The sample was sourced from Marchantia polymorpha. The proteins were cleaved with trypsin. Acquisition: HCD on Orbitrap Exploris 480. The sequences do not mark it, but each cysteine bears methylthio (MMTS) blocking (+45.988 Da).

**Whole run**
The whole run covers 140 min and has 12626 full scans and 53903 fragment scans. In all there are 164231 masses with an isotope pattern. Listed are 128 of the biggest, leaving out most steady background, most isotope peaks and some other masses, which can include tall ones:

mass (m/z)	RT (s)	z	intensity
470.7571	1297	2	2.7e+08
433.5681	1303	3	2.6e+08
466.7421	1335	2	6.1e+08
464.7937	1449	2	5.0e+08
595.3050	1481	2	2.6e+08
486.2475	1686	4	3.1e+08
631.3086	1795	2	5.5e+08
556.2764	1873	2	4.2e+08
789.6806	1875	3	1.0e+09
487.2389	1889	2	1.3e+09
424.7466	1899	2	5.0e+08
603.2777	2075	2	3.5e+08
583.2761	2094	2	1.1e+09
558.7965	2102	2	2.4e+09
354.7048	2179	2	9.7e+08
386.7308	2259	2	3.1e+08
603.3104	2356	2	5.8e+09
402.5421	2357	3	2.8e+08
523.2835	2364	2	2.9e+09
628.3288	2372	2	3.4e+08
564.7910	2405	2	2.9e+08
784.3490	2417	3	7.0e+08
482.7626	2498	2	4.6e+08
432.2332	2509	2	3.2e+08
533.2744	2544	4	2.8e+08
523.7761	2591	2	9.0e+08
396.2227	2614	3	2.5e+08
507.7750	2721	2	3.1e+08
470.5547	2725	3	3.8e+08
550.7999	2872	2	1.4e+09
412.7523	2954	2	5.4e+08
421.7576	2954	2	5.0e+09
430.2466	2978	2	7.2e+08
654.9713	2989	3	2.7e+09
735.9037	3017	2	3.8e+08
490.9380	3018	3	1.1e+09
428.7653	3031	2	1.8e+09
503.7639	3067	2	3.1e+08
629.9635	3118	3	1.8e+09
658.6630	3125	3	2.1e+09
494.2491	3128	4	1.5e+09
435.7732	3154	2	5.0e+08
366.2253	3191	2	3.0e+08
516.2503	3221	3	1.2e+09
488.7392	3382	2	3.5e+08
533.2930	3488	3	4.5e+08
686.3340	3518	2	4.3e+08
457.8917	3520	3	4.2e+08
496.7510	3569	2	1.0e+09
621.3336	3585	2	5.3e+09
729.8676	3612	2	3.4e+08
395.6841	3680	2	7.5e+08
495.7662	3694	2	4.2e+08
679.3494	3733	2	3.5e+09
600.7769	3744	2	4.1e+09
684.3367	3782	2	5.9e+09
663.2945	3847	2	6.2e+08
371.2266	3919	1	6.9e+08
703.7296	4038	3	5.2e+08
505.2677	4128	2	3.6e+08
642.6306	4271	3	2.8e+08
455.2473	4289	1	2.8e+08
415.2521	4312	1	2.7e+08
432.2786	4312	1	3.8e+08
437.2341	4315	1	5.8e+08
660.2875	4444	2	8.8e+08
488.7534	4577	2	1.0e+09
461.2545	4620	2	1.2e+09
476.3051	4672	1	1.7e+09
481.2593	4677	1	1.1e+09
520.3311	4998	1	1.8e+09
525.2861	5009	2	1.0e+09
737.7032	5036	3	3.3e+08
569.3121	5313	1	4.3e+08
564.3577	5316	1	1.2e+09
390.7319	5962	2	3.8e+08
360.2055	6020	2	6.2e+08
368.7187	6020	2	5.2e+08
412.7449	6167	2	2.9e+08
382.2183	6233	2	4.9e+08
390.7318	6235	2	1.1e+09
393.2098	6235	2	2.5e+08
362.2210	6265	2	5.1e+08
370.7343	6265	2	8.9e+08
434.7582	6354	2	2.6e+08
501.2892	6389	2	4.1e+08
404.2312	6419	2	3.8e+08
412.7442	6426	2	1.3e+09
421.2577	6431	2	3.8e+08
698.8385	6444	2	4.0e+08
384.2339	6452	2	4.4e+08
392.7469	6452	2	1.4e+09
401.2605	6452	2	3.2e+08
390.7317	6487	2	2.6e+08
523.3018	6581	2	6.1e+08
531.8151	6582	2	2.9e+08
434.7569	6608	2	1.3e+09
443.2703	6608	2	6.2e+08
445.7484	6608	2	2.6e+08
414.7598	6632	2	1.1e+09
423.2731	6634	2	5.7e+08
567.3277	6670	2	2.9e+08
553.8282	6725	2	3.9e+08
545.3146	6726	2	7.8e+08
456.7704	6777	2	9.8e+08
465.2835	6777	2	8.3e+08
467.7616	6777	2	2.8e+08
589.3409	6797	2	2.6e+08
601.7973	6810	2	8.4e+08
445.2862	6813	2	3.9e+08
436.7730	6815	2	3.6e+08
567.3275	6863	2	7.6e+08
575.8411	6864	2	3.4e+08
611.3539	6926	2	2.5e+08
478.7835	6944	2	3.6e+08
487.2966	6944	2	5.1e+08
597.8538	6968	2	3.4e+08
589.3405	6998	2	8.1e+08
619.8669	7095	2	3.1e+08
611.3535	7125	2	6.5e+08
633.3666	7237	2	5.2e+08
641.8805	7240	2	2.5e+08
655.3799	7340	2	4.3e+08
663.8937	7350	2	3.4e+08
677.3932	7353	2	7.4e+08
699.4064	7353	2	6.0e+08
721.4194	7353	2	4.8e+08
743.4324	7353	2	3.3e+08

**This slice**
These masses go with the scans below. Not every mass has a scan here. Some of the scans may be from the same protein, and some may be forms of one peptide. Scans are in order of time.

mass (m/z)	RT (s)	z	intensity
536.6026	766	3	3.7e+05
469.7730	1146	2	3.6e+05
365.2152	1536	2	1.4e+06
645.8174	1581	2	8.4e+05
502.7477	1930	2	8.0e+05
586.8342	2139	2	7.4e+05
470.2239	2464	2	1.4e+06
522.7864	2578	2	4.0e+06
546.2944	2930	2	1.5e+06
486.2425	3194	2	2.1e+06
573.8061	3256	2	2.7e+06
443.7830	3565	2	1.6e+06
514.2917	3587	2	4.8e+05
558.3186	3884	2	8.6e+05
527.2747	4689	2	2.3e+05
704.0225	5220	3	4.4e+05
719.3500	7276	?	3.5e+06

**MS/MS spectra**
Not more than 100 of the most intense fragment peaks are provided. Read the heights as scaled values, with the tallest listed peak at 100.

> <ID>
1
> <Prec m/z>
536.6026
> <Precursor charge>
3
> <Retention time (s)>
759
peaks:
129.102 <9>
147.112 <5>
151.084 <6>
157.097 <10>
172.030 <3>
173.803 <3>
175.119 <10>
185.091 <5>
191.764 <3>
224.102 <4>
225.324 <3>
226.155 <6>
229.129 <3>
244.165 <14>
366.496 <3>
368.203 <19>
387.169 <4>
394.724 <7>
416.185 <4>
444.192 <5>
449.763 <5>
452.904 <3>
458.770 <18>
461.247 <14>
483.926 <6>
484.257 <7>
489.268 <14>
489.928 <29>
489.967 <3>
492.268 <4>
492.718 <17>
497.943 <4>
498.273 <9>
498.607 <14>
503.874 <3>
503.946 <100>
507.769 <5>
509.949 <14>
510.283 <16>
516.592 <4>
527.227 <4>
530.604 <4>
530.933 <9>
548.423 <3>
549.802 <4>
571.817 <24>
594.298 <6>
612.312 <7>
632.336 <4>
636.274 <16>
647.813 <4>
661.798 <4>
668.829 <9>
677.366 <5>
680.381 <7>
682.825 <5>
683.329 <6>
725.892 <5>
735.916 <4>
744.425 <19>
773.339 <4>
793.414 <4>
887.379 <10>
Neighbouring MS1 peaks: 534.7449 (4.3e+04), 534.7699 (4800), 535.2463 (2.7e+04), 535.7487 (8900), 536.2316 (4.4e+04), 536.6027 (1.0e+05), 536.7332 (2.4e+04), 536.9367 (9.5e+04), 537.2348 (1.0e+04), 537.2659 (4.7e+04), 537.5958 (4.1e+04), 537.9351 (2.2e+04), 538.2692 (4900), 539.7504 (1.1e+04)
Fragment assignments: nothing assigned
Best hit: no confident match

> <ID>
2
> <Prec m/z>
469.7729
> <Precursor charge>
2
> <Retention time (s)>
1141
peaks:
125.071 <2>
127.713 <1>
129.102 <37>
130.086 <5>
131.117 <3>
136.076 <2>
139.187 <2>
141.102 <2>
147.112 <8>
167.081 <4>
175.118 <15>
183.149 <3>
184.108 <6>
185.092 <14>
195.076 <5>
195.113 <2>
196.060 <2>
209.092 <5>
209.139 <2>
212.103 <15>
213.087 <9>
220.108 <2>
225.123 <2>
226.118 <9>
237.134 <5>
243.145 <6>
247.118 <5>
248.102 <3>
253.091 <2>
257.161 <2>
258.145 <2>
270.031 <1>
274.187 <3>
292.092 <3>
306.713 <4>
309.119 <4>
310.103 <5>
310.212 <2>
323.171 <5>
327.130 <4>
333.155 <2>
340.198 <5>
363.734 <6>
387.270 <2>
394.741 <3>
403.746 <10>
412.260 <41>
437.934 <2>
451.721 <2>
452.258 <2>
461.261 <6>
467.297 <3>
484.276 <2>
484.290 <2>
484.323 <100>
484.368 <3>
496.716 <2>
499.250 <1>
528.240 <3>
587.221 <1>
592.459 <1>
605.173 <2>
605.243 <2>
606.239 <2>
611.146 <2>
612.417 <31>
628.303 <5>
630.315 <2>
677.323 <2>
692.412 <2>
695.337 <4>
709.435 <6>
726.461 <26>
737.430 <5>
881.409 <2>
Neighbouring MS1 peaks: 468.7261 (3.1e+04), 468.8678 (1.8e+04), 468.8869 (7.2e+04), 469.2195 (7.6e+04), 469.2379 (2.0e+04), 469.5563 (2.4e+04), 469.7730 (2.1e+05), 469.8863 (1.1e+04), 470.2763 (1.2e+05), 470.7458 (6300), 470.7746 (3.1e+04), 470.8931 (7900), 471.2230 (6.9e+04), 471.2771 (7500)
Fragment assignments:
175.118 → y1
274.187 → y2
387.270 → y3
484.323 → y4
612.417 → y5
306.713 → y5²⁺
726.461 → y6
363.734 → y6²⁺
412.260 → y7²⁺
213.087 → b2
327.130 → b3
257.161 → y2-NH3
467.297 → y4-NH3
709.435 → y6-NH3
403.746 → y7-NH3²⁺
195.076 → b2-H2O
309.119 → b3-H2O
310.103 → b3-NH3
185.092 → a2
461.261 → precursor-NH3²⁺
184.108 → internal-PN-CO
212.103 → internal-PN
243.145 → internal-NK
310.212 → internal-PIV
340.198 → internal-PNK
Best hit: DPNKPIVR
Confidence in the match: 99%
Other possibilities: none
Source protein: Eukaryotic translation initiation factor 3 subunit D (AXG93_4794s1230, A0A176VGQ9)

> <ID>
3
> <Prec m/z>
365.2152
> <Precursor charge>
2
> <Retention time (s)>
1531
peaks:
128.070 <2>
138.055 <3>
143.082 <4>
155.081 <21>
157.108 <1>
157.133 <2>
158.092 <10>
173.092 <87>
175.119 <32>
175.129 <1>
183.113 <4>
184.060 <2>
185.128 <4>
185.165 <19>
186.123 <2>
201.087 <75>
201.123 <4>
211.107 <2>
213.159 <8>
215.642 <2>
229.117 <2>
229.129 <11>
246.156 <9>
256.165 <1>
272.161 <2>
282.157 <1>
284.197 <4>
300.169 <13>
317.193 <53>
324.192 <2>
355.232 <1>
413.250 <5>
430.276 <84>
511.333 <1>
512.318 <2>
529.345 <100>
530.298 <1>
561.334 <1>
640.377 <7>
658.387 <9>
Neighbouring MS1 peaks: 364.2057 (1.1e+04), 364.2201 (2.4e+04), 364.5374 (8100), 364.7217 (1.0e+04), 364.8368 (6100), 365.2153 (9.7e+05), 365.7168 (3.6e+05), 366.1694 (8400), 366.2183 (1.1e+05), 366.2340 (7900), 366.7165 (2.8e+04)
Fragment assignments:
175.119 → y1
246.156 → y2
317.193 → y3
430.276 → y4
215.642 → y4²⁺
529.345 → y5
658.387 → y6
201.087 → b2
157.108 → y1-H2O
158.092 → y1-NH3
229.129 → y2-NH3
300.169 → y3-NH3
413.250 → y4-NH3
512.318 → y5-NH3
640.377 → y6-H2O
173.092 → a2
272.161 → a3
143.082 → internal-AA
157.133 → internal-IA-CO
185.128 → internal-IA
185.165 → internal-VI-CO
201.123 → internal-EV-CO
211.107 → internal-EV-H2O
213.159 → internal-VI
229.117 → internal-EV
256.165 → internal-IAA
284.197 → internal-VIA
355.232 → internal-VIAA
Best hit: AEVIAAR
Confidence in the match: 95%
Other possibilities: none
Source protein: AAA+ ATPase domain-containing protein (AXG93_2016s1270, A0A176VWR6)

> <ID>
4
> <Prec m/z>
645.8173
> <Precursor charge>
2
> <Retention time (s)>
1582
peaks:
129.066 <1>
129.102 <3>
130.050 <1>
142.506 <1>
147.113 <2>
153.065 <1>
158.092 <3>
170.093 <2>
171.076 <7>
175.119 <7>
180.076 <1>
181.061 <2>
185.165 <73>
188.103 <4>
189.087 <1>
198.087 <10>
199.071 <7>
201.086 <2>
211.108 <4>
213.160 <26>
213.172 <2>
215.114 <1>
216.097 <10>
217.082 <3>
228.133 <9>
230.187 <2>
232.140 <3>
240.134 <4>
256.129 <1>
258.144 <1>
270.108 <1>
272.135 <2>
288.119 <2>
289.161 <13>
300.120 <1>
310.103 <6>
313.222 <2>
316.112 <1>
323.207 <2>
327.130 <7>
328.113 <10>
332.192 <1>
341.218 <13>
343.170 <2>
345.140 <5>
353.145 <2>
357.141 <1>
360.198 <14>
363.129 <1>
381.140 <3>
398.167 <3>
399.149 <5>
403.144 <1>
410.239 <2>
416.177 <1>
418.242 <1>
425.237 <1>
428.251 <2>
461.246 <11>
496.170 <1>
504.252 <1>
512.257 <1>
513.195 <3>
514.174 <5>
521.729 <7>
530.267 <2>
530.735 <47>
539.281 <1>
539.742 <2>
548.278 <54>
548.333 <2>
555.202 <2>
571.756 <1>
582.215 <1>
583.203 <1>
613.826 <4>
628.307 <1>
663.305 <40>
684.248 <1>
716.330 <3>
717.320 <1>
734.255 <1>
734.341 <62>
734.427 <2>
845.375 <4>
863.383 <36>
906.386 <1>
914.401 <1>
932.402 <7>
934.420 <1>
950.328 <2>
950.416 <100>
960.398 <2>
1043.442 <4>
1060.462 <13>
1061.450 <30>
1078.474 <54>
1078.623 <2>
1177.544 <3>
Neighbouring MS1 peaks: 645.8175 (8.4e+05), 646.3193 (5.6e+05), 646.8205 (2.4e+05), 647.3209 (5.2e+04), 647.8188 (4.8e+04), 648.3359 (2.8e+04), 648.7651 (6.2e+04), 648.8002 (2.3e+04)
Fragment assignments:
175.119 → y1
232.140 → y2
289.161 → y3
360.198 → y4
461.246 → y5
548.278 → y6
663.305 → y7
734.341 → y8
863.383 → y9
950.416 → y10
1078.474 → y11
539.742 → y11²⁺
1177.544 → y12
213.160 → b2
341.218 → b3
428.251 → b4
158.092 → y1-NH3
215.114 → y2-NH3
272.135 → y3-NH3
343.170 → y4-NH3
530.267 → y6-H2O
716.330 → y8-H2O
717.320 → y8-NH3
845.375 → y9-H2O
932.402 → y10-H2O
1060.462 → y11-H2O
1061.450 → y11-NH3
530.735 → y11-H2O²⁺
323.207 → b3-H2O
410.239 → b4-H2O
539.281 → b5-H2O
914.401 → b9-NH3
185.165 → a2
313.222 → a3
129.066 → internal-AG
171.076 → internal-ST-H2O
188.103 → internal-QS-CO
189.087 → internal-ST
198.087 → internal-QS-H2O
199.071 → internal-SE-H2O
201.086 → internal-EA
216.097 → internal-QS
217.082 → internal-SE
228.133 → internal-VQ
270.108 → internal-SEA-H2O
288.119 → internal-SEA
316.112 → internal-EAD
327.130 → internal-QSE-H2O
345.140 → internal-QSE
403.144 → internal-SEAD
416.177 → internal-QSEA
Best hit: LVQSEADSTAGGR
Confidence in the match: 99%
Other possibilities: none
Source protein: BSD domain-containing protein (AXG93_473s1240, A0A176W3N6)

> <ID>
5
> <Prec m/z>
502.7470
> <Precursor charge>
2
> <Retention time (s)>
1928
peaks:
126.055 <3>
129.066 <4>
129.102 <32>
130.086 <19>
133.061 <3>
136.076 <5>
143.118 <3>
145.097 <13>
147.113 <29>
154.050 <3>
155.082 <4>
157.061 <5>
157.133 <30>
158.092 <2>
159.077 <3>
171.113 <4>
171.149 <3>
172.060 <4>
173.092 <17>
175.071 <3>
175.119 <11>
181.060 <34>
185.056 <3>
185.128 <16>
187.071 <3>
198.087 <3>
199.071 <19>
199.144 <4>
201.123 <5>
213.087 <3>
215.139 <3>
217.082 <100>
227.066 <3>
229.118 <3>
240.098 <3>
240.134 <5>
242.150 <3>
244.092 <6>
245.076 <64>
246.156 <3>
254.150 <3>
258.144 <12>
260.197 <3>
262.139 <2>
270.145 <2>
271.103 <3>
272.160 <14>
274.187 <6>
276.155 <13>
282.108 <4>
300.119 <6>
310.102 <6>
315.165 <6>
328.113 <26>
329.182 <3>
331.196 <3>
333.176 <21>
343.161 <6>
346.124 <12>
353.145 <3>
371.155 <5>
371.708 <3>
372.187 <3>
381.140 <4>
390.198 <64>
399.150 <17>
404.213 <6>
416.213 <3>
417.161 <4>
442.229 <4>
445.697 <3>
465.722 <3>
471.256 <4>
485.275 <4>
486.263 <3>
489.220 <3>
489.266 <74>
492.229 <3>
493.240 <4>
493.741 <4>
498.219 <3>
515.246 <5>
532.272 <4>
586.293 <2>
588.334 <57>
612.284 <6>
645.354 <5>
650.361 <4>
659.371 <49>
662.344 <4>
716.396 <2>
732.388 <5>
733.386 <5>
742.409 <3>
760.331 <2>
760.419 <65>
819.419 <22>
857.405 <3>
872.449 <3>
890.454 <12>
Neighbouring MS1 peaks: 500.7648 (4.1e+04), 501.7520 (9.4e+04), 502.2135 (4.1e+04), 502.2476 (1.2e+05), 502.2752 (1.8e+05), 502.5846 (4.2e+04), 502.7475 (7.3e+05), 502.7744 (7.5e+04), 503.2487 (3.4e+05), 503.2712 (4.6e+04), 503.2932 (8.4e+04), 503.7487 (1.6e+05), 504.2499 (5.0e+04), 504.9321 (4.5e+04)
Fragment assignments:
147.113 → y1
276.155 → y2
333.176 → y3
390.198 → y4
489.266 → y5
588.334 → y6
659.371 → y7
760.419 → y8
245.076 → b2
346.124 → b3
417.161 → b4
129.102 → y1-H2O
130.086 → y1-NH3
258.144 → y2-H2O
315.165 → y3-H2O
372.187 → y4-H2O
471.256 → y5-H2O
742.409 → y8-H2O
371.708 → y8-H2O²⁺
227.066 → b2-H2O
328.113 → b3-H2O
399.150 → b4-H2O
498.219 → b5-H2O
217.082 → a2
493.741 → precursor-H2O²⁺
143.118 → internal-AV-CO
145.097 → internal-TA-CO
155.082 → internal-TA-H2O
159.077 → internal-GE-CO
171.113 → internal-AV
171.149 → internal-VV-CO
173.092 → internal-TA
187.071 → internal-GE
199.144 → internal-VV
244.092 → internal-GGE
343.161 → internal-VGGE
Best hit: DETAVVGGEK
Confidence in the match: 99%
Other possibilities: none
Source protein: NAD(+) kinase (Mp_4g22570, A0AAF6BCN9)
Apparently also in the isolation window: IASSLQAADK (2+), giving b2 185.128, y2 262.139, b3 272.160, y4 404.213, y5 532.272, y6 645.354, y7 732.388, y8 819.419, y9 890.454

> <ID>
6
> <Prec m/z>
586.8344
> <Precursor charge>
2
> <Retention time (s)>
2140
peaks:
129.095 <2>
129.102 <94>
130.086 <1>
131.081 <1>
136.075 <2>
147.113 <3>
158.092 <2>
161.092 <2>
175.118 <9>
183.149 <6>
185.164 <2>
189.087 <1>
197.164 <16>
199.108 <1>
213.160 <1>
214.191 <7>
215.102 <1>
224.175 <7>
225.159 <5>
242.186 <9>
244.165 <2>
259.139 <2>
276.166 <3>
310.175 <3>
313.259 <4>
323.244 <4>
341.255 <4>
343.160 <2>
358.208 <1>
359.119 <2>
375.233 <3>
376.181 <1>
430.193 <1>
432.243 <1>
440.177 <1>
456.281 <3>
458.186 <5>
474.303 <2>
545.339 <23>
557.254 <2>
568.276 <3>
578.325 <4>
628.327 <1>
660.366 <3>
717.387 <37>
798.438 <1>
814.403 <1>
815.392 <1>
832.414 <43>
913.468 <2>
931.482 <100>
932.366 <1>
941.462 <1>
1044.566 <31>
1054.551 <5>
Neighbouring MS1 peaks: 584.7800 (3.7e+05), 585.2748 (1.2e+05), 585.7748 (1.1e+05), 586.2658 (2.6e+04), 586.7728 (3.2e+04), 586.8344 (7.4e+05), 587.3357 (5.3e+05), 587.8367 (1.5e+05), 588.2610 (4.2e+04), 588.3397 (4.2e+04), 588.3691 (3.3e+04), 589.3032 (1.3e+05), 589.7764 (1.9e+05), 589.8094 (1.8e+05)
Fragment assignments:
175.118 → y1
276.166 → y2
375.233 → y3
474.303 → y4
545.339 → y5
660.366 → y6
717.387 → y7
832.414 → y8
931.482 → y9
1044.566 → y10
242.186 → b2
341.255 → b3
456.281 → b4
628.327 → b6
798.438 → b8
158.092 → y1-NH3
259.139 → y2-NH3
358.208 → y3-NH3
814.403 → y8-H2O
815.392 → y8-NH3
913.468 → y9-H2O
224.175 → b2-H2O
225.159 → b2-NH3
323.244 → b3-H2O
214.191 → a2
313.259 → a3
578.325 → precursor-NH3²⁺
185.164 → internal-IV-CO
213.160 → internal-IV
215.102 → internal-VD
343.160 → internal-GDAV
359.119 → internal-DGDA
Best hit: KIVDGDAVVTR
Confidence in the match: 99%
Other possibilities: none
Source protein: AAA+ ATPase domain-containing protein (AXG93_2016s1270, A0A176VWR6)

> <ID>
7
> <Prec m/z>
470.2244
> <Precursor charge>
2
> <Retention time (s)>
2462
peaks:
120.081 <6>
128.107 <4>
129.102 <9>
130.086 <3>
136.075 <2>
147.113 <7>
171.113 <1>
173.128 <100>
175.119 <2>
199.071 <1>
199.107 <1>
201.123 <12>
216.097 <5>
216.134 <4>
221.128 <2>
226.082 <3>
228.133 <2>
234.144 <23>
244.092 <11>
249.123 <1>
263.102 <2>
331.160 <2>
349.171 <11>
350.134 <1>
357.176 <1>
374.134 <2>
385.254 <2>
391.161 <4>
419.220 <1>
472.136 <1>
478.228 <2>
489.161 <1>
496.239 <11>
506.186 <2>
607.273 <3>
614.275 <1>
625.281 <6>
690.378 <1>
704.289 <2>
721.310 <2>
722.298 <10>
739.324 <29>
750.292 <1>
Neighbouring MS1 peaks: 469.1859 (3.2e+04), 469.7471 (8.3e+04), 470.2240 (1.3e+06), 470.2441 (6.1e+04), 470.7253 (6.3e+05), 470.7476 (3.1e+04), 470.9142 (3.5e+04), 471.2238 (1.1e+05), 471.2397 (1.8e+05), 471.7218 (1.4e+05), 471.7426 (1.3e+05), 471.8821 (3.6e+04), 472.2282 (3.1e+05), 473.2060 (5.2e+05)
Fragment assignments:
147.113 → y1
234.144 → y2
349.171 → y3
496.239 → y4
625.281 → y5
739.324 → y6
201.123 → b2
129.102 → y1-H2O
130.086 → y1-NH3
216.134 → y2-H2O
331.160 → y3-H2O
478.228 → y4-H2O
607.273 → y5-H2O
721.310 → y6-H2O
722.298 → y6-NH3
173.128 → a2
216.097 → internal-NE-CO
226.082 → internal-NE-H2O
228.133 → internal-LN
244.092 → internal-NE
263.102 → internal-FD
350.134 → internal-FDS
357.176 → internal-LNE
391.161 → internal-NEF
506.186 → internal-NEFD
120.081 → imm F
Best hit: SLNEFDSK
Confidence in the match: 99%
Other possibilities: none
Source protein: Eukaryotic translation initiation factor 3 subunit D (AXG93_4794s1230, A0A176VGQ9)

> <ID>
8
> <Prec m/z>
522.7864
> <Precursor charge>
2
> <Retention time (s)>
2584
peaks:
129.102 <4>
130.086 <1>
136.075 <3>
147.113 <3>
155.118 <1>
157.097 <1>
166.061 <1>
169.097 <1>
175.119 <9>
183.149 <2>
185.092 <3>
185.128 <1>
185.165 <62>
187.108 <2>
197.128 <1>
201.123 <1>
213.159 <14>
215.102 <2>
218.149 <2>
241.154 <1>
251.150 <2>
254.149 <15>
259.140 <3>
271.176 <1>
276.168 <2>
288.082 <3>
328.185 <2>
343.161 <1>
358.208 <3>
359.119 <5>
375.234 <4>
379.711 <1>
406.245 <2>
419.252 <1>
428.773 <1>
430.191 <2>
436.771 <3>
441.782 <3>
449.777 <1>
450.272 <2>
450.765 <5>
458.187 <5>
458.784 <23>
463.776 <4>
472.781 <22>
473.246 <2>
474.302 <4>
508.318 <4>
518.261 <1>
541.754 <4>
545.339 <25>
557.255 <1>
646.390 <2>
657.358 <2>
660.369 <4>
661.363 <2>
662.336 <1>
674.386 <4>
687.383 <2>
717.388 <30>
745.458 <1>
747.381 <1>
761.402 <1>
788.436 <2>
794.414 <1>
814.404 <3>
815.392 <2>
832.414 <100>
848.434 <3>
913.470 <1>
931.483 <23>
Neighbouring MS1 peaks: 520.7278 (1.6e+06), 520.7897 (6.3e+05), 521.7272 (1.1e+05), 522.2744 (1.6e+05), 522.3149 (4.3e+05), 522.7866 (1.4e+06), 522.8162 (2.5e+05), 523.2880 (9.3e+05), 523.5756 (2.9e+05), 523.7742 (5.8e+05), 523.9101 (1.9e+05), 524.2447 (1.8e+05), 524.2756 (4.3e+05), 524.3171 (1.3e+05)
Compared with scan 6, the neutral mass is about 128.10 Da lighter. The peaks in common include that scan's y2, y3, y4, y5, y6, y7, y8 and y9. Moved by the same mass: that scan's b3 to 213.159 (b2 here), b4 to 328.185 (b3 here).
Fragment assignments:
175.119 → y1
276.168 → y2
375.234 → y3
474.302 → y4
545.339 → y5
660.369 → y6
717.388 → y7
832.414 → y8
931.483 → y9
213.159 → b2
328.185 → b3
259.140 → y2-NH3
358.208 → y3-NH3
814.404 → y8-H2O
815.392 → y8-NH3
913.470 → y9-H2O
185.165 → a2
187.108 → internal-VD-CO
201.123 → internal-VT
215.102 → internal-VD
288.082 → internal-DGD
343.161 → internal-GDAV
359.119 → internal-DGDA
Best hit: IVDGDAVVTR
Confidence in the match: 99%
Other possibilities: none
Source protein: AAA+ ATPase domain-containing protein (AXG93_2016s1270, A0A176VWR6)

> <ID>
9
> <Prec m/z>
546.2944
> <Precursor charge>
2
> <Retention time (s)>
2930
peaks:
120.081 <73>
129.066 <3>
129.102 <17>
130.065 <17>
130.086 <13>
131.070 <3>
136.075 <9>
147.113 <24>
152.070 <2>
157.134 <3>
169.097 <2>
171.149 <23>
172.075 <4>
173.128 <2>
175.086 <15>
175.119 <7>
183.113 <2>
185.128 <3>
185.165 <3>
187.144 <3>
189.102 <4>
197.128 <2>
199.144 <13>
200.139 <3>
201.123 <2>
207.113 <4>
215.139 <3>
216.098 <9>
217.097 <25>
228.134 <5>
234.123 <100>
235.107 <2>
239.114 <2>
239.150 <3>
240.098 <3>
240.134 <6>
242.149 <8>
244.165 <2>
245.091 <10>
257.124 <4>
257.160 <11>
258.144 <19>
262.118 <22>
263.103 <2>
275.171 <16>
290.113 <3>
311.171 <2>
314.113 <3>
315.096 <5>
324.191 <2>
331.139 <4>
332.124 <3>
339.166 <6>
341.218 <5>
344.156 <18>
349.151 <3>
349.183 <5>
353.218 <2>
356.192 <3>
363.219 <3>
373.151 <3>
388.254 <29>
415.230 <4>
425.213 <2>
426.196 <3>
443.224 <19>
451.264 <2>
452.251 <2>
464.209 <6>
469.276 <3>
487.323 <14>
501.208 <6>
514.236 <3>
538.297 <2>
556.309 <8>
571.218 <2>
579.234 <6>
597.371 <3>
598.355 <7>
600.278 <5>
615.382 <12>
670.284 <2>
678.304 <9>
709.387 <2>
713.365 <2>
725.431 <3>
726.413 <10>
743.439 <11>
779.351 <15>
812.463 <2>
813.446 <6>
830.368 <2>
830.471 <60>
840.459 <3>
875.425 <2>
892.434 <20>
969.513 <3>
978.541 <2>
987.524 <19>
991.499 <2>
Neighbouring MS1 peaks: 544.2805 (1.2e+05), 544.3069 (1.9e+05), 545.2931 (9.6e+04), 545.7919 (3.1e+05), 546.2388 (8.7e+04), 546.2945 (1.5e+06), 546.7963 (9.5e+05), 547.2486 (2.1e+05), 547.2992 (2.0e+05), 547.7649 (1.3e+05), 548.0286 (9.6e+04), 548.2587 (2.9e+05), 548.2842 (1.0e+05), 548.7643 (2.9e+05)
Fragment assignments:
147.113 → y1
275.171 → y2
388.254 → y3
487.323 → y4
244.165 → y4²⁺
615.382 → y5
743.439 → y6
830.471 → y7
262.118 → b2
349.151 → b3
129.102 → y1-H2O
130.086 → y1-NH3
257.160 → y2-H2O
258.144 → y2-NH3
598.355 → y5-NH3
726.413 → y6-NH3
812.463 → y7-H2O
813.446 → y7-NH3
245.091 → b2-NH3
331.139 → b3-H2O
332.124 → b3-NH3
234.123 → a2
200.139 → internal-QV-CO
207.113 → internal-FS-CO
216.098 → internal-SQ
217.097 → internal-FS-H2O
228.134 → internal-QV
235.107 → internal-FS
242.149 → internal-LQ
257.124 → internal-QQ
341.218 → internal-QVL
344.156 → internal-SQQ
356.192 → internal-QQV
443.224 → internal-SQQV
469.276 → internal-QQVL
120.081 → imm F
Best hit: NFSQQVLQK
Confidence in the match: 99%
Other possibilities: none
Source protein: Eukaryotic translation initiation factor 3 subunit D (AXG93_4794s1230, A0A176VGQ9)

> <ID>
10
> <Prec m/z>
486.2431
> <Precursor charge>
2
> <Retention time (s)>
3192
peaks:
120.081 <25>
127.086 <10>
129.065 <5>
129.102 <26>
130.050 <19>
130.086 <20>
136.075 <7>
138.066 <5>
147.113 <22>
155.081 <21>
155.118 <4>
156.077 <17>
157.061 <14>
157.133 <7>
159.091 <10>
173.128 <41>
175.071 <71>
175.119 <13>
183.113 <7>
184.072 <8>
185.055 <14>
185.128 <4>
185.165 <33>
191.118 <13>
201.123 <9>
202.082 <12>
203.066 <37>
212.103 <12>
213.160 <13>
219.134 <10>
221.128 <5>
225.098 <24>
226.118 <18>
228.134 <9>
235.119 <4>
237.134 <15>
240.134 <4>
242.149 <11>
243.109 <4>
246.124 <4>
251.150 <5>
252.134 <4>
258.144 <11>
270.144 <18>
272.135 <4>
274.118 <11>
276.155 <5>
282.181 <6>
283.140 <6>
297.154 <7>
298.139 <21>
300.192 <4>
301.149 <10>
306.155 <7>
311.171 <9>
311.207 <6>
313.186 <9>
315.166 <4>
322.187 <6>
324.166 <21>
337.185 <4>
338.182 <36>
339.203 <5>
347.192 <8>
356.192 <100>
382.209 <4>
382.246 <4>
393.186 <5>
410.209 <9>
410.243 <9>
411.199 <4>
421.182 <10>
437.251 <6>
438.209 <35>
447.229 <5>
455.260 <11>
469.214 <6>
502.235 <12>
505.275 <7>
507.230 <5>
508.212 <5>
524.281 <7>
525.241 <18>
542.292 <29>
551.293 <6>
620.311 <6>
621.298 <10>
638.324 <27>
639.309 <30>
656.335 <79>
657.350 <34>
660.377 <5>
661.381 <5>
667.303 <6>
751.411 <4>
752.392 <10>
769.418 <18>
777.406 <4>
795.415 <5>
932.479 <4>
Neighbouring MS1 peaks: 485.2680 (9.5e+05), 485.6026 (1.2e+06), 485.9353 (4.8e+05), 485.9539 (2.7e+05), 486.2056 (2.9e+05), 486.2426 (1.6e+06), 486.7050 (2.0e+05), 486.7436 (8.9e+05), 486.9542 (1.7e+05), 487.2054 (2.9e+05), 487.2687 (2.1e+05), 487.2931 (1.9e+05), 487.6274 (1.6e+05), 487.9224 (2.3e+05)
Fragment assignments:
219.134 → y2
356.192 → y3
455.260 → y4
228.134 → y4²⁺
542.292 → y5
656.335 → y6
769.418 → y7
203.066 → b2
201.123 → y2-H2O
338.182 → y3-H2O
437.251 → y4-H2O
524.281 → y5-H2O
638.324 → y6-H2O
639.309 → y6-NH3
751.411 → y7-H2O
752.392 → y7-NH3
185.055 → b2-H2O
298.139 → b3-H2O
175.071 → a2
283.140 → internal-NSV-H2O
297.154 → internal-SIN-H2O
301.149 → internal-NSV
306.155 → internal-SVH-H2O
315.166 → internal-SIN
324.166 → internal-SVH
411.199 → internal-SVHS
438.209 → internal-NSVH
Best hit: DSINSVHSL
Confidence in the match: 99%
Other possibilities: none
Source protein: Eukaryotic translation initiation factor 3 subunit D (AXG93_4794s1230, A0A176VGQ9)

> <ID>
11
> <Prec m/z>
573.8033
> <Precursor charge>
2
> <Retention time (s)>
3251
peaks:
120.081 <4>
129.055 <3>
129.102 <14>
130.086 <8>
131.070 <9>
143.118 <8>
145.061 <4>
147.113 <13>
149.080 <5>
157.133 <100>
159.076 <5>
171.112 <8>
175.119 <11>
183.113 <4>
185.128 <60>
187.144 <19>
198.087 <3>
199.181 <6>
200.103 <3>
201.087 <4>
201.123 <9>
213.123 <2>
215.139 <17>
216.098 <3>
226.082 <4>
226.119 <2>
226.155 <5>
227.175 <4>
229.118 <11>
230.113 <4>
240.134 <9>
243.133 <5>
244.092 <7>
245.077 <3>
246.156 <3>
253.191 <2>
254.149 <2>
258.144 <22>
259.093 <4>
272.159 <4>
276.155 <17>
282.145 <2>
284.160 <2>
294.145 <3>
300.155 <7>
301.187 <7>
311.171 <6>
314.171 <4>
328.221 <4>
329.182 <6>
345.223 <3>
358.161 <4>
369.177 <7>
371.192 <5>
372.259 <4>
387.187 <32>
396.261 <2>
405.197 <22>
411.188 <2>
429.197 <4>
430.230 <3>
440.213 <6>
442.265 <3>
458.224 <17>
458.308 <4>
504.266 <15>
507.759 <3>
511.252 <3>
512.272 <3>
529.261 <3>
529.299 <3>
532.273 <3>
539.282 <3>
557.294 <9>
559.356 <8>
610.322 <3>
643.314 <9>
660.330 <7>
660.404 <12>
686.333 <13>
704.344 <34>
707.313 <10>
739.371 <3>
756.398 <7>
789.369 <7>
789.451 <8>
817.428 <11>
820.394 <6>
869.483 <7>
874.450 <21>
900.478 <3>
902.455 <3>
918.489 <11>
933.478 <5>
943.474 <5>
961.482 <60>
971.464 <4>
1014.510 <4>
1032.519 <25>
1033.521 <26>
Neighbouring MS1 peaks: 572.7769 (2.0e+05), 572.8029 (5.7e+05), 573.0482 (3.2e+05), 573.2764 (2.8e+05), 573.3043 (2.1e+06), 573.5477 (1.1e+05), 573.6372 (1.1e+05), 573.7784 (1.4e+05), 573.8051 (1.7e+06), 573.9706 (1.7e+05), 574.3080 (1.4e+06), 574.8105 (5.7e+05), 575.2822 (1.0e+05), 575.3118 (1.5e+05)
Fragment assignments:
175.119 → y1
246.156 → y2
345.223 → y3
458.308 → y4
559.356 → y5
660.404 → y6
789.451 → y7
918.489 → y8
1033.521 → y9
229.118 → b2
358.161 → b3
900.478 → y8-H2O
201.123 → a2
Best hit: LDEETTLVAR
Confidence in the match: 90%
Other possibilities: none
Source protein: Eukaryotic translation initiation factor 3 subunit D (AXG93_4794s1230, A0A176VGQ9)
Apparently also in the isolation window: LASGLEAVEEK (2+), giving y1 147.113, b2 185.128, b3 272.159, y2 276.155, b4 329.182, y3 405.197, b5 442.265, y4 504.266, y6 704.344, y7 817.428, y8 874.450, y9 961.482, y10 1032.519

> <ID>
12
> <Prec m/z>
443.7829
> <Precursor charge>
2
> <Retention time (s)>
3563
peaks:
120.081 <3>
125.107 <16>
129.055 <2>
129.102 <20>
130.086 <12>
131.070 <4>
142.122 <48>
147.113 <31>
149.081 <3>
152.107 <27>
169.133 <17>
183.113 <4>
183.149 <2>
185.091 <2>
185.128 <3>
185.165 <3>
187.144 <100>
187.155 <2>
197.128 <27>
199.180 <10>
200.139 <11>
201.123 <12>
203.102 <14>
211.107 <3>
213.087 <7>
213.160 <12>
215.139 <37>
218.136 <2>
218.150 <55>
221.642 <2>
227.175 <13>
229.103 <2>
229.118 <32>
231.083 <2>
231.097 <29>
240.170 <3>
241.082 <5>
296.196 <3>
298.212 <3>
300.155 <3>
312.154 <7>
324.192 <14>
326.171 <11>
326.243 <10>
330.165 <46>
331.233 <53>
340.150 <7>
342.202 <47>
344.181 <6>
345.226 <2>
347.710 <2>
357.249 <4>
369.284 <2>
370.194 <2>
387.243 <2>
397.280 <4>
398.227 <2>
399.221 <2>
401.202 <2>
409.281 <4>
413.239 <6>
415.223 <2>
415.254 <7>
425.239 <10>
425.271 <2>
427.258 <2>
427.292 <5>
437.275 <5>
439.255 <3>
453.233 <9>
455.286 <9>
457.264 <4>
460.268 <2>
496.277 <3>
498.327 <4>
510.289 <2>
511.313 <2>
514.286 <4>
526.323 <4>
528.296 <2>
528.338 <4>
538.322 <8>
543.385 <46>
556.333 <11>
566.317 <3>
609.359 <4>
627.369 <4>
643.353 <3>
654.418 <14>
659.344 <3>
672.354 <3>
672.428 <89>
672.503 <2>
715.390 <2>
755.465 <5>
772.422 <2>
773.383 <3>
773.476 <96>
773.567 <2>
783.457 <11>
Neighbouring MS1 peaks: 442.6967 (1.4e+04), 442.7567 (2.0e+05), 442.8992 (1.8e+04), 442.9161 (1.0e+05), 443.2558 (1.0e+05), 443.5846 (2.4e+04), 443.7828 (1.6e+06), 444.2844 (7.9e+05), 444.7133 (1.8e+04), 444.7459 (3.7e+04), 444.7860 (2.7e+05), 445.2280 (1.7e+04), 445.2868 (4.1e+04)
Fragment assignments:
147.113 → y1
218.150 → y2
331.233 → y3
543.385 → y5
672.428 → y6
773.476 → y7
387.243 → y7²⁺
215.139 → b2
344.181 → b3
556.333 → b5
129.102 → y1-H2O
130.086 → y1-NH3
200.139 → y2-H2O
201.123 → y2-NH3
427.292 → y4-NH3
654.418 → y6-H2O
755.465 → y7-H2O
197.128 → b2-H2O
326.171 → b3-H2O
425.239 → b4-H2O
538.322 → b5-H2O
187.144 → a2
528.338 → a5
185.128 → internal-LA
185.165 → internal-VL-CO
199.180 → internal-LL-CO
203.102 → internal-TE-CO
211.107 → internal-EV-H2O
213.087 → internal-TE-H2O
213.160 → internal-VL
227.175 → internal-LL
229.118 → internal-EV
231.097 → internal-TE
298.212 → internal-LLA
312.154 → internal-TEV-H2O
324.192 → internal-EVL-H2O
326.243 → internal-VLL
330.165 → internal-TEV
342.202 → internal-EVL
397.280 → internal-VLLA
455.286 → internal-EVLL
Best hit: LTEVLLAK
Confidence in the match: 99%
Other possibilities: none
Source protein: AAA+ ATPase domain-containing protein (AXG93_2016s1270, A0A176VWR6)

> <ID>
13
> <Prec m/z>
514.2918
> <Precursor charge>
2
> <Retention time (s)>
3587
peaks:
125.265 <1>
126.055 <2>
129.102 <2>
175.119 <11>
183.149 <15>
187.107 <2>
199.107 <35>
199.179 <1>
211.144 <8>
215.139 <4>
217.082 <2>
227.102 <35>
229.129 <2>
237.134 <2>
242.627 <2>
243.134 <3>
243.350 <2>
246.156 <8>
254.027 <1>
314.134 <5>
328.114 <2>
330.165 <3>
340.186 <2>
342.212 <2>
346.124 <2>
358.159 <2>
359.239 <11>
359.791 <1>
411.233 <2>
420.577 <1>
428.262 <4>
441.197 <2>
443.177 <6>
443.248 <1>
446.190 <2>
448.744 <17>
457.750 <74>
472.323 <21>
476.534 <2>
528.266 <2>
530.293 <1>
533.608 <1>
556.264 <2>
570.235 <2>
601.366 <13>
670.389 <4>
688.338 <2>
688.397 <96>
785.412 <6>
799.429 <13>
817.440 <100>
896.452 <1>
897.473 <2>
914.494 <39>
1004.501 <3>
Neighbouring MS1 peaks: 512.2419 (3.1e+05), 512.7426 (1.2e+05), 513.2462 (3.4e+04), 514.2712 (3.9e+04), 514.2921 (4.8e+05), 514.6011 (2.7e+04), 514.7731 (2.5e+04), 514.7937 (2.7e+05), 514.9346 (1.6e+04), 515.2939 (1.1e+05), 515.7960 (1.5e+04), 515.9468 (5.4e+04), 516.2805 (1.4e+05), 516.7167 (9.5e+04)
Fragment assignments:
175.119 → y1
246.156 → y2
359.239 → y3
472.323 → y4
601.366 → y5
688.397 → y6
817.440 → y7
914.494 → y8
457.750 → y8²⁺
211.144 → b2
340.186 → b3
556.264 → b5
229.129 → y2-NH3
342.212 → y3-NH3
670.389 → y6-H2O
799.429 → y7-H2O
897.473 → y8-NH3
448.744 → y8-H2O²⁺
183.149 → a2
528.266 → a5
199.107 → internal-PE-CO
215.139 → internal-EI-CO
217.082 → internal-ES
227.102 → internal-PE
243.134 → internal-EI
314.134 → internal-PES
328.114 → internal-ESE-H2O
330.165 → internal-SEI
346.124 → internal-ESE
443.177 → internal-PESE
443.248 → internal-SEIL
Best hit: LPESEILAR
Confidence in the match: 99%
Other possibilities: none
Source protein: Cytochrome b-c1 complex subunit 7 (AXG93_939s1360, A0A176VP82)

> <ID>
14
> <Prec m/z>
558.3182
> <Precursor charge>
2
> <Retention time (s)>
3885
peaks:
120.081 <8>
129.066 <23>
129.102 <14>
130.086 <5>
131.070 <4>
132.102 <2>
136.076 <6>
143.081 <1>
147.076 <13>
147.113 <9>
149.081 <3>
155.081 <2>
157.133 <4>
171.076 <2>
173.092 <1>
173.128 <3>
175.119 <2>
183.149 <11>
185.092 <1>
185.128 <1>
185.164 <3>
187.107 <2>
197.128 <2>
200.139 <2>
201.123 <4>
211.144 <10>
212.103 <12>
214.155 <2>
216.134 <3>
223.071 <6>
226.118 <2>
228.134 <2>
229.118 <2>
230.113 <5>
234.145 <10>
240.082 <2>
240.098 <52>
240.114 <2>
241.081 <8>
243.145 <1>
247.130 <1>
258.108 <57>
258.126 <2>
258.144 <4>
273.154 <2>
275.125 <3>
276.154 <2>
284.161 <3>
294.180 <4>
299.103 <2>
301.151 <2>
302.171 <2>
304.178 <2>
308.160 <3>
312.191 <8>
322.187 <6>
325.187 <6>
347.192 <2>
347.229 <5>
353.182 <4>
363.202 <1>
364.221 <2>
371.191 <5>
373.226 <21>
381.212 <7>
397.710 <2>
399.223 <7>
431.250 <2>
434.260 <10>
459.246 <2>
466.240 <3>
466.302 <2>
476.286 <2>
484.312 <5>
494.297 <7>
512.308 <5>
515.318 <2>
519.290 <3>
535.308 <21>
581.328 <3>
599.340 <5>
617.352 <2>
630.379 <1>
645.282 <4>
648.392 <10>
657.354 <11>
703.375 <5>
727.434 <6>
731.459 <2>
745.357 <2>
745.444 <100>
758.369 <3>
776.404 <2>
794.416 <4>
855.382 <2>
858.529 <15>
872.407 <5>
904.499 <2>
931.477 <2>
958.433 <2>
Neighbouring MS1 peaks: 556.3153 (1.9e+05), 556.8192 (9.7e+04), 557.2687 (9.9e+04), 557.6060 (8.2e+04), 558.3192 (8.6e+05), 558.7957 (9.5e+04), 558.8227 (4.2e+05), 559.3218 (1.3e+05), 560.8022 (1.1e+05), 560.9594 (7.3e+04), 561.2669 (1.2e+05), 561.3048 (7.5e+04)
Fragment assignments:
147.113 → y1
234.145 → y2
347.229 → y3
434.260 → y4
535.308 → y5
648.392 → y6
745.444 → y7
373.226 → y7²⁺
858.529 → y8
258.108 → b2
371.191 → b3
581.328 → b5
129.102 → y1-H2O
130.086 → y1-NH3
216.134 → y2-H2O
630.379 → y6-H2O
727.434 → y7-H2O
364.221 → y7-H2O²⁺
240.098 → b2-H2O
241.081 → b2-NH3
353.182 → b3-H2O
230.113 → a2
173.128 → internal-SL-CO
183.149 → internal-IP-CO
201.123 → internal-SL
211.144 → internal-IP
284.161 → internal-LTS-H2O
294.180 → internal-PLT-H2O
302.171 → internal-LTS
312.191 → internal-PLT
399.223 → internal-PLTS
512.308 → internal-PLTSL
599.340 → internal-PLTSLS
Best hit: EQIPLTSLSK
Confidence in the match: 99%
Other possibilities: none
Source protein: Eukaryotic translation initiation factor 3 subunit D (AXG93_4794s1230, A0A176VGQ9)

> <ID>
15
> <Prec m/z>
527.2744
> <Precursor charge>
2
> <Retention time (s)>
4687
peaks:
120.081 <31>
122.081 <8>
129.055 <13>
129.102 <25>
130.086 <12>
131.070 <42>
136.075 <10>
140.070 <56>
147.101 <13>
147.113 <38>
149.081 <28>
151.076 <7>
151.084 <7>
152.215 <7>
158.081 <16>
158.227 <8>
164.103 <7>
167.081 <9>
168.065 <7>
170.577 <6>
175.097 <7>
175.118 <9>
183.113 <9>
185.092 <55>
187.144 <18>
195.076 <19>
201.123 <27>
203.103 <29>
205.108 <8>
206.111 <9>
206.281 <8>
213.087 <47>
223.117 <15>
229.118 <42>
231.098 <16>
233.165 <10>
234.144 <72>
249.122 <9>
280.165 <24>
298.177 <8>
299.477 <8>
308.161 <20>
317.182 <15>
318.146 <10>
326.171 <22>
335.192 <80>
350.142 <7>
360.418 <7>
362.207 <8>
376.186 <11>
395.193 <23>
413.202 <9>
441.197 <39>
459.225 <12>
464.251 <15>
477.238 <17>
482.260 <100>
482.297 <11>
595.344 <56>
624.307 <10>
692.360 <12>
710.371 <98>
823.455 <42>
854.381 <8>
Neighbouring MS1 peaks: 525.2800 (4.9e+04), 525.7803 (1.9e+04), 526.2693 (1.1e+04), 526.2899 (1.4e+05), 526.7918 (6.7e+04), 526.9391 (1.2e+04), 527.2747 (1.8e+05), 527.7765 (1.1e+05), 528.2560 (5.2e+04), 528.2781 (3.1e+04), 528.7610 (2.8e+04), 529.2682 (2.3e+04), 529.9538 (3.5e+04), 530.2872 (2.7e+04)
Fragment assignments:
147.113 → y1
234.144 → y2
335.192 → y3
482.260 → y4
595.344 → y5
298.177 → y5²⁺
710.371 → y6
823.455 → y7
231.098 → b2
129.102 → y1-H2O
130.086 → y1-NH3
317.182 → y3-H2O
464.251 → y4-H2O
692.360 → y6-H2O
213.087 → b2-H2O
326.171 → b3-H2O
441.197 → b4-H2O
203.103 → a2
201.123 → internal-LD-CO
229.118 → internal-LD
249.122 → internal-FT
362.207 → internal-IFT
376.186 → internal-DIF
477.238 → internal-DIFT
120.081 → imm F
Best hit: ETLDIFTSK
Confidence in the match: 99%
Other possibilities: none
Source protein: AAA+ ATPase domain-containing protein (AXG93_2016s1270, A0A176VWR6)

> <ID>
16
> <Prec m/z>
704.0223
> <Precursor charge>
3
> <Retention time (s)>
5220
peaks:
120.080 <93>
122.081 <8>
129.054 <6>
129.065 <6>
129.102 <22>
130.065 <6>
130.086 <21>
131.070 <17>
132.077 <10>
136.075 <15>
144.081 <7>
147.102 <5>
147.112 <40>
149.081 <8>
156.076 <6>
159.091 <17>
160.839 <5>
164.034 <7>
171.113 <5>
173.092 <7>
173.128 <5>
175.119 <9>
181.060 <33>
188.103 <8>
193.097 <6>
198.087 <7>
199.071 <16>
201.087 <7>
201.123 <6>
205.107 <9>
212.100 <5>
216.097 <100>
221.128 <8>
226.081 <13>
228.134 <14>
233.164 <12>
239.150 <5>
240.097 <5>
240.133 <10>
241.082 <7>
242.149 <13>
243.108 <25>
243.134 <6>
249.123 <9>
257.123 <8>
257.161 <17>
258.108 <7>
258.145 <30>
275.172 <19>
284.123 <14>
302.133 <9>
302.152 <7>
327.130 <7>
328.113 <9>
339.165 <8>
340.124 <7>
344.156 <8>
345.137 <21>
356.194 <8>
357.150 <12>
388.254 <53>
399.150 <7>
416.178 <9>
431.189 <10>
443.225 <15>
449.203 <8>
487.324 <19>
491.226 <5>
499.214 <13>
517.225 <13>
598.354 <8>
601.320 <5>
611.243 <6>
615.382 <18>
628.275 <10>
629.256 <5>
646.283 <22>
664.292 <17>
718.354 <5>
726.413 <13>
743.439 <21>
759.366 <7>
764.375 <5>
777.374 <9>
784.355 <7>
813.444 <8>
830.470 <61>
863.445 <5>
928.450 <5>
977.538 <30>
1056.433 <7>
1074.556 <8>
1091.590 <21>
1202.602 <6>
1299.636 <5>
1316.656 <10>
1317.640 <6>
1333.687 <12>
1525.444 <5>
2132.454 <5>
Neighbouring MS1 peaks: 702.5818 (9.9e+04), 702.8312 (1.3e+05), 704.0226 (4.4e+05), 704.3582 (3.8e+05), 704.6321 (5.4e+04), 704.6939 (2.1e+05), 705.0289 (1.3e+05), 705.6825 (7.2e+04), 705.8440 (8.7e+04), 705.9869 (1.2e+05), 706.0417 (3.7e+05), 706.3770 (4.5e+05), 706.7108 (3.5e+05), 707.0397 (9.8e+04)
Relative to scan 9, the neutral mass is about 1018.47 Da heavier. Recurring here: that scan's y1, y2, y3, y4, y5, y6 and y7.
Fragment assignments:
147.112 → y1
275.172 → y2
388.254 → y3
487.324 → y4
615.382 → y5
743.439 → y6
830.470 → y7
977.538 → y8
1091.590 → y9
1333.687 → y11
216.097 → b2
345.137 → b3
416.178 → b4
517.225 → b5
664.292 → b6
777.374 → b7
129.102 → y1-H2O
130.086 → y1-NH3
257.161 → y2-H2O
258.145 → y2-NH3
598.354 → y5-NH3
726.413 → y6-NH3
813.444 → y7-NH3
1074.556 → y9-NH3
1202.602 → y10-NH3
601.320 → y10-H2O²⁺
1316.656 → y11-NH3
198.087 → b2-H2O
199.071 → b2-NH3
327.130 → b3-H2O
328.113 → b3-NH3
399.150 → b4-NH3
499.214 → b5-H2O
646.283 → b6-H2O
759.366 → b7-H2O
188.103 → a2
173.092 → internal-AT
201.087 → internal-EA
221.128 → internal-TF-CO
228.134 → internal-IN
240.097 → internal-QE-H2O
242.149 → internal-LQ
243.108 → internal-NQ
249.123 → internal-TF
257.123 → internal-QQ
258.108 → internal-QE
284.123 → internal-EAT-H2O
302.133 → internal-EAT
344.156 → internal-SQQ
356.194 → internal-INQ
357.150 → internal-NQN
443.225 → internal-SQQV
449.203 → internal-EATF
491.226 → internal-FSQQ
120.080 → imm F
Best hit: SQEATFINQNFSQQVLQK
Confidence in the match: 99%
Other possibilities: none
Source protein: Eukaryotic translation initiation factor 3 subunit D (AXG93_4794s1230, A0A176VGQ9)

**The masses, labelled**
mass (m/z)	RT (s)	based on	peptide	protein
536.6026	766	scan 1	unknown	-
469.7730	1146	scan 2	DPNKPIVR	Eukaryotic translation initiation factor 3 subunit D (A0A176VGQ9)
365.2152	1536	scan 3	AEVIAAR	AAA+ ATPase domain-containing protein (A0A176VWR6)
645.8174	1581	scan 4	LVQSEADSTAGGR	BSD domain-containing protein (A0A176W3N6)
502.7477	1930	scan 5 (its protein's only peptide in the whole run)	DETAVVGGEK	NAD(+) kinase (A0AAF6BCN9) (rests on one peptide)
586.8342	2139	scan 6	KIVDGDAVVTR	AAA+ ATPase domain-containing protein (A0A176VWR6)
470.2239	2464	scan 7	SLNEFDSK	Eukaryotic translation initiation factor 3 subunit D (A0A176VGQ9)
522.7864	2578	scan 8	IVDGDAVVTR	AAA+ ATPase domain-containing protein (A0A176VWR6)
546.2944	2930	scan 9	NFSQQVLQK	Eukaryotic translation initiation factor 3 subunit D (A0A176VGQ9)
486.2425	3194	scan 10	DSINSVHSL	Eukaryotic translation initiation factor 3 subunit D (A0A176VGQ9)
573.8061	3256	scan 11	LDEETTLVAR	Eukaryotic translation initiation factor 3 subunit D (A0A176VGQ9)
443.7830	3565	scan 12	LTEVLLAK	AAA+ ATPase domain-containing protein (A0A176VWR6)
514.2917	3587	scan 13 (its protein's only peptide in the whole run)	LPESEILAR	Cytochrome b-c1 complex subunit 7 (A0A176VP82) (rests on one peptide)
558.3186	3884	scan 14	EQIPLTSLSK	Eukaryotic translation initiation factor 3 subunit D (A0A176VGQ9)
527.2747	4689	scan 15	ETLDIFTSK	AAA+ ATPase domain-containing protein (A0A176VWR6)
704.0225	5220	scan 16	SQEATFINQNFSQQVLQK	Eukaryotic translation initiation factor 3 subunit D (A0A176VGQ9)
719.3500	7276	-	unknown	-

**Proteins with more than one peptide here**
- Scans 2, 7, 9, 10, 11, 14 and 16: 7 peptides of Eukaryotic translation initiation factor 3 subunit D (AXG93_4794s1230, A0A176VGQ9). These scans cover residues 172-181, 306-332, 364-373, 393-400 and 508-515 of its 561 residues.
- Scans 3, 6, 8, 12 and 15: 5 peptides of AAA+ ATPase domain-containing protein (AXG93_2016s1270, A0A176VWR6). These scans cover residues 297-307, 331-337, 391-399 and 1022-1029 of its 1090 residues.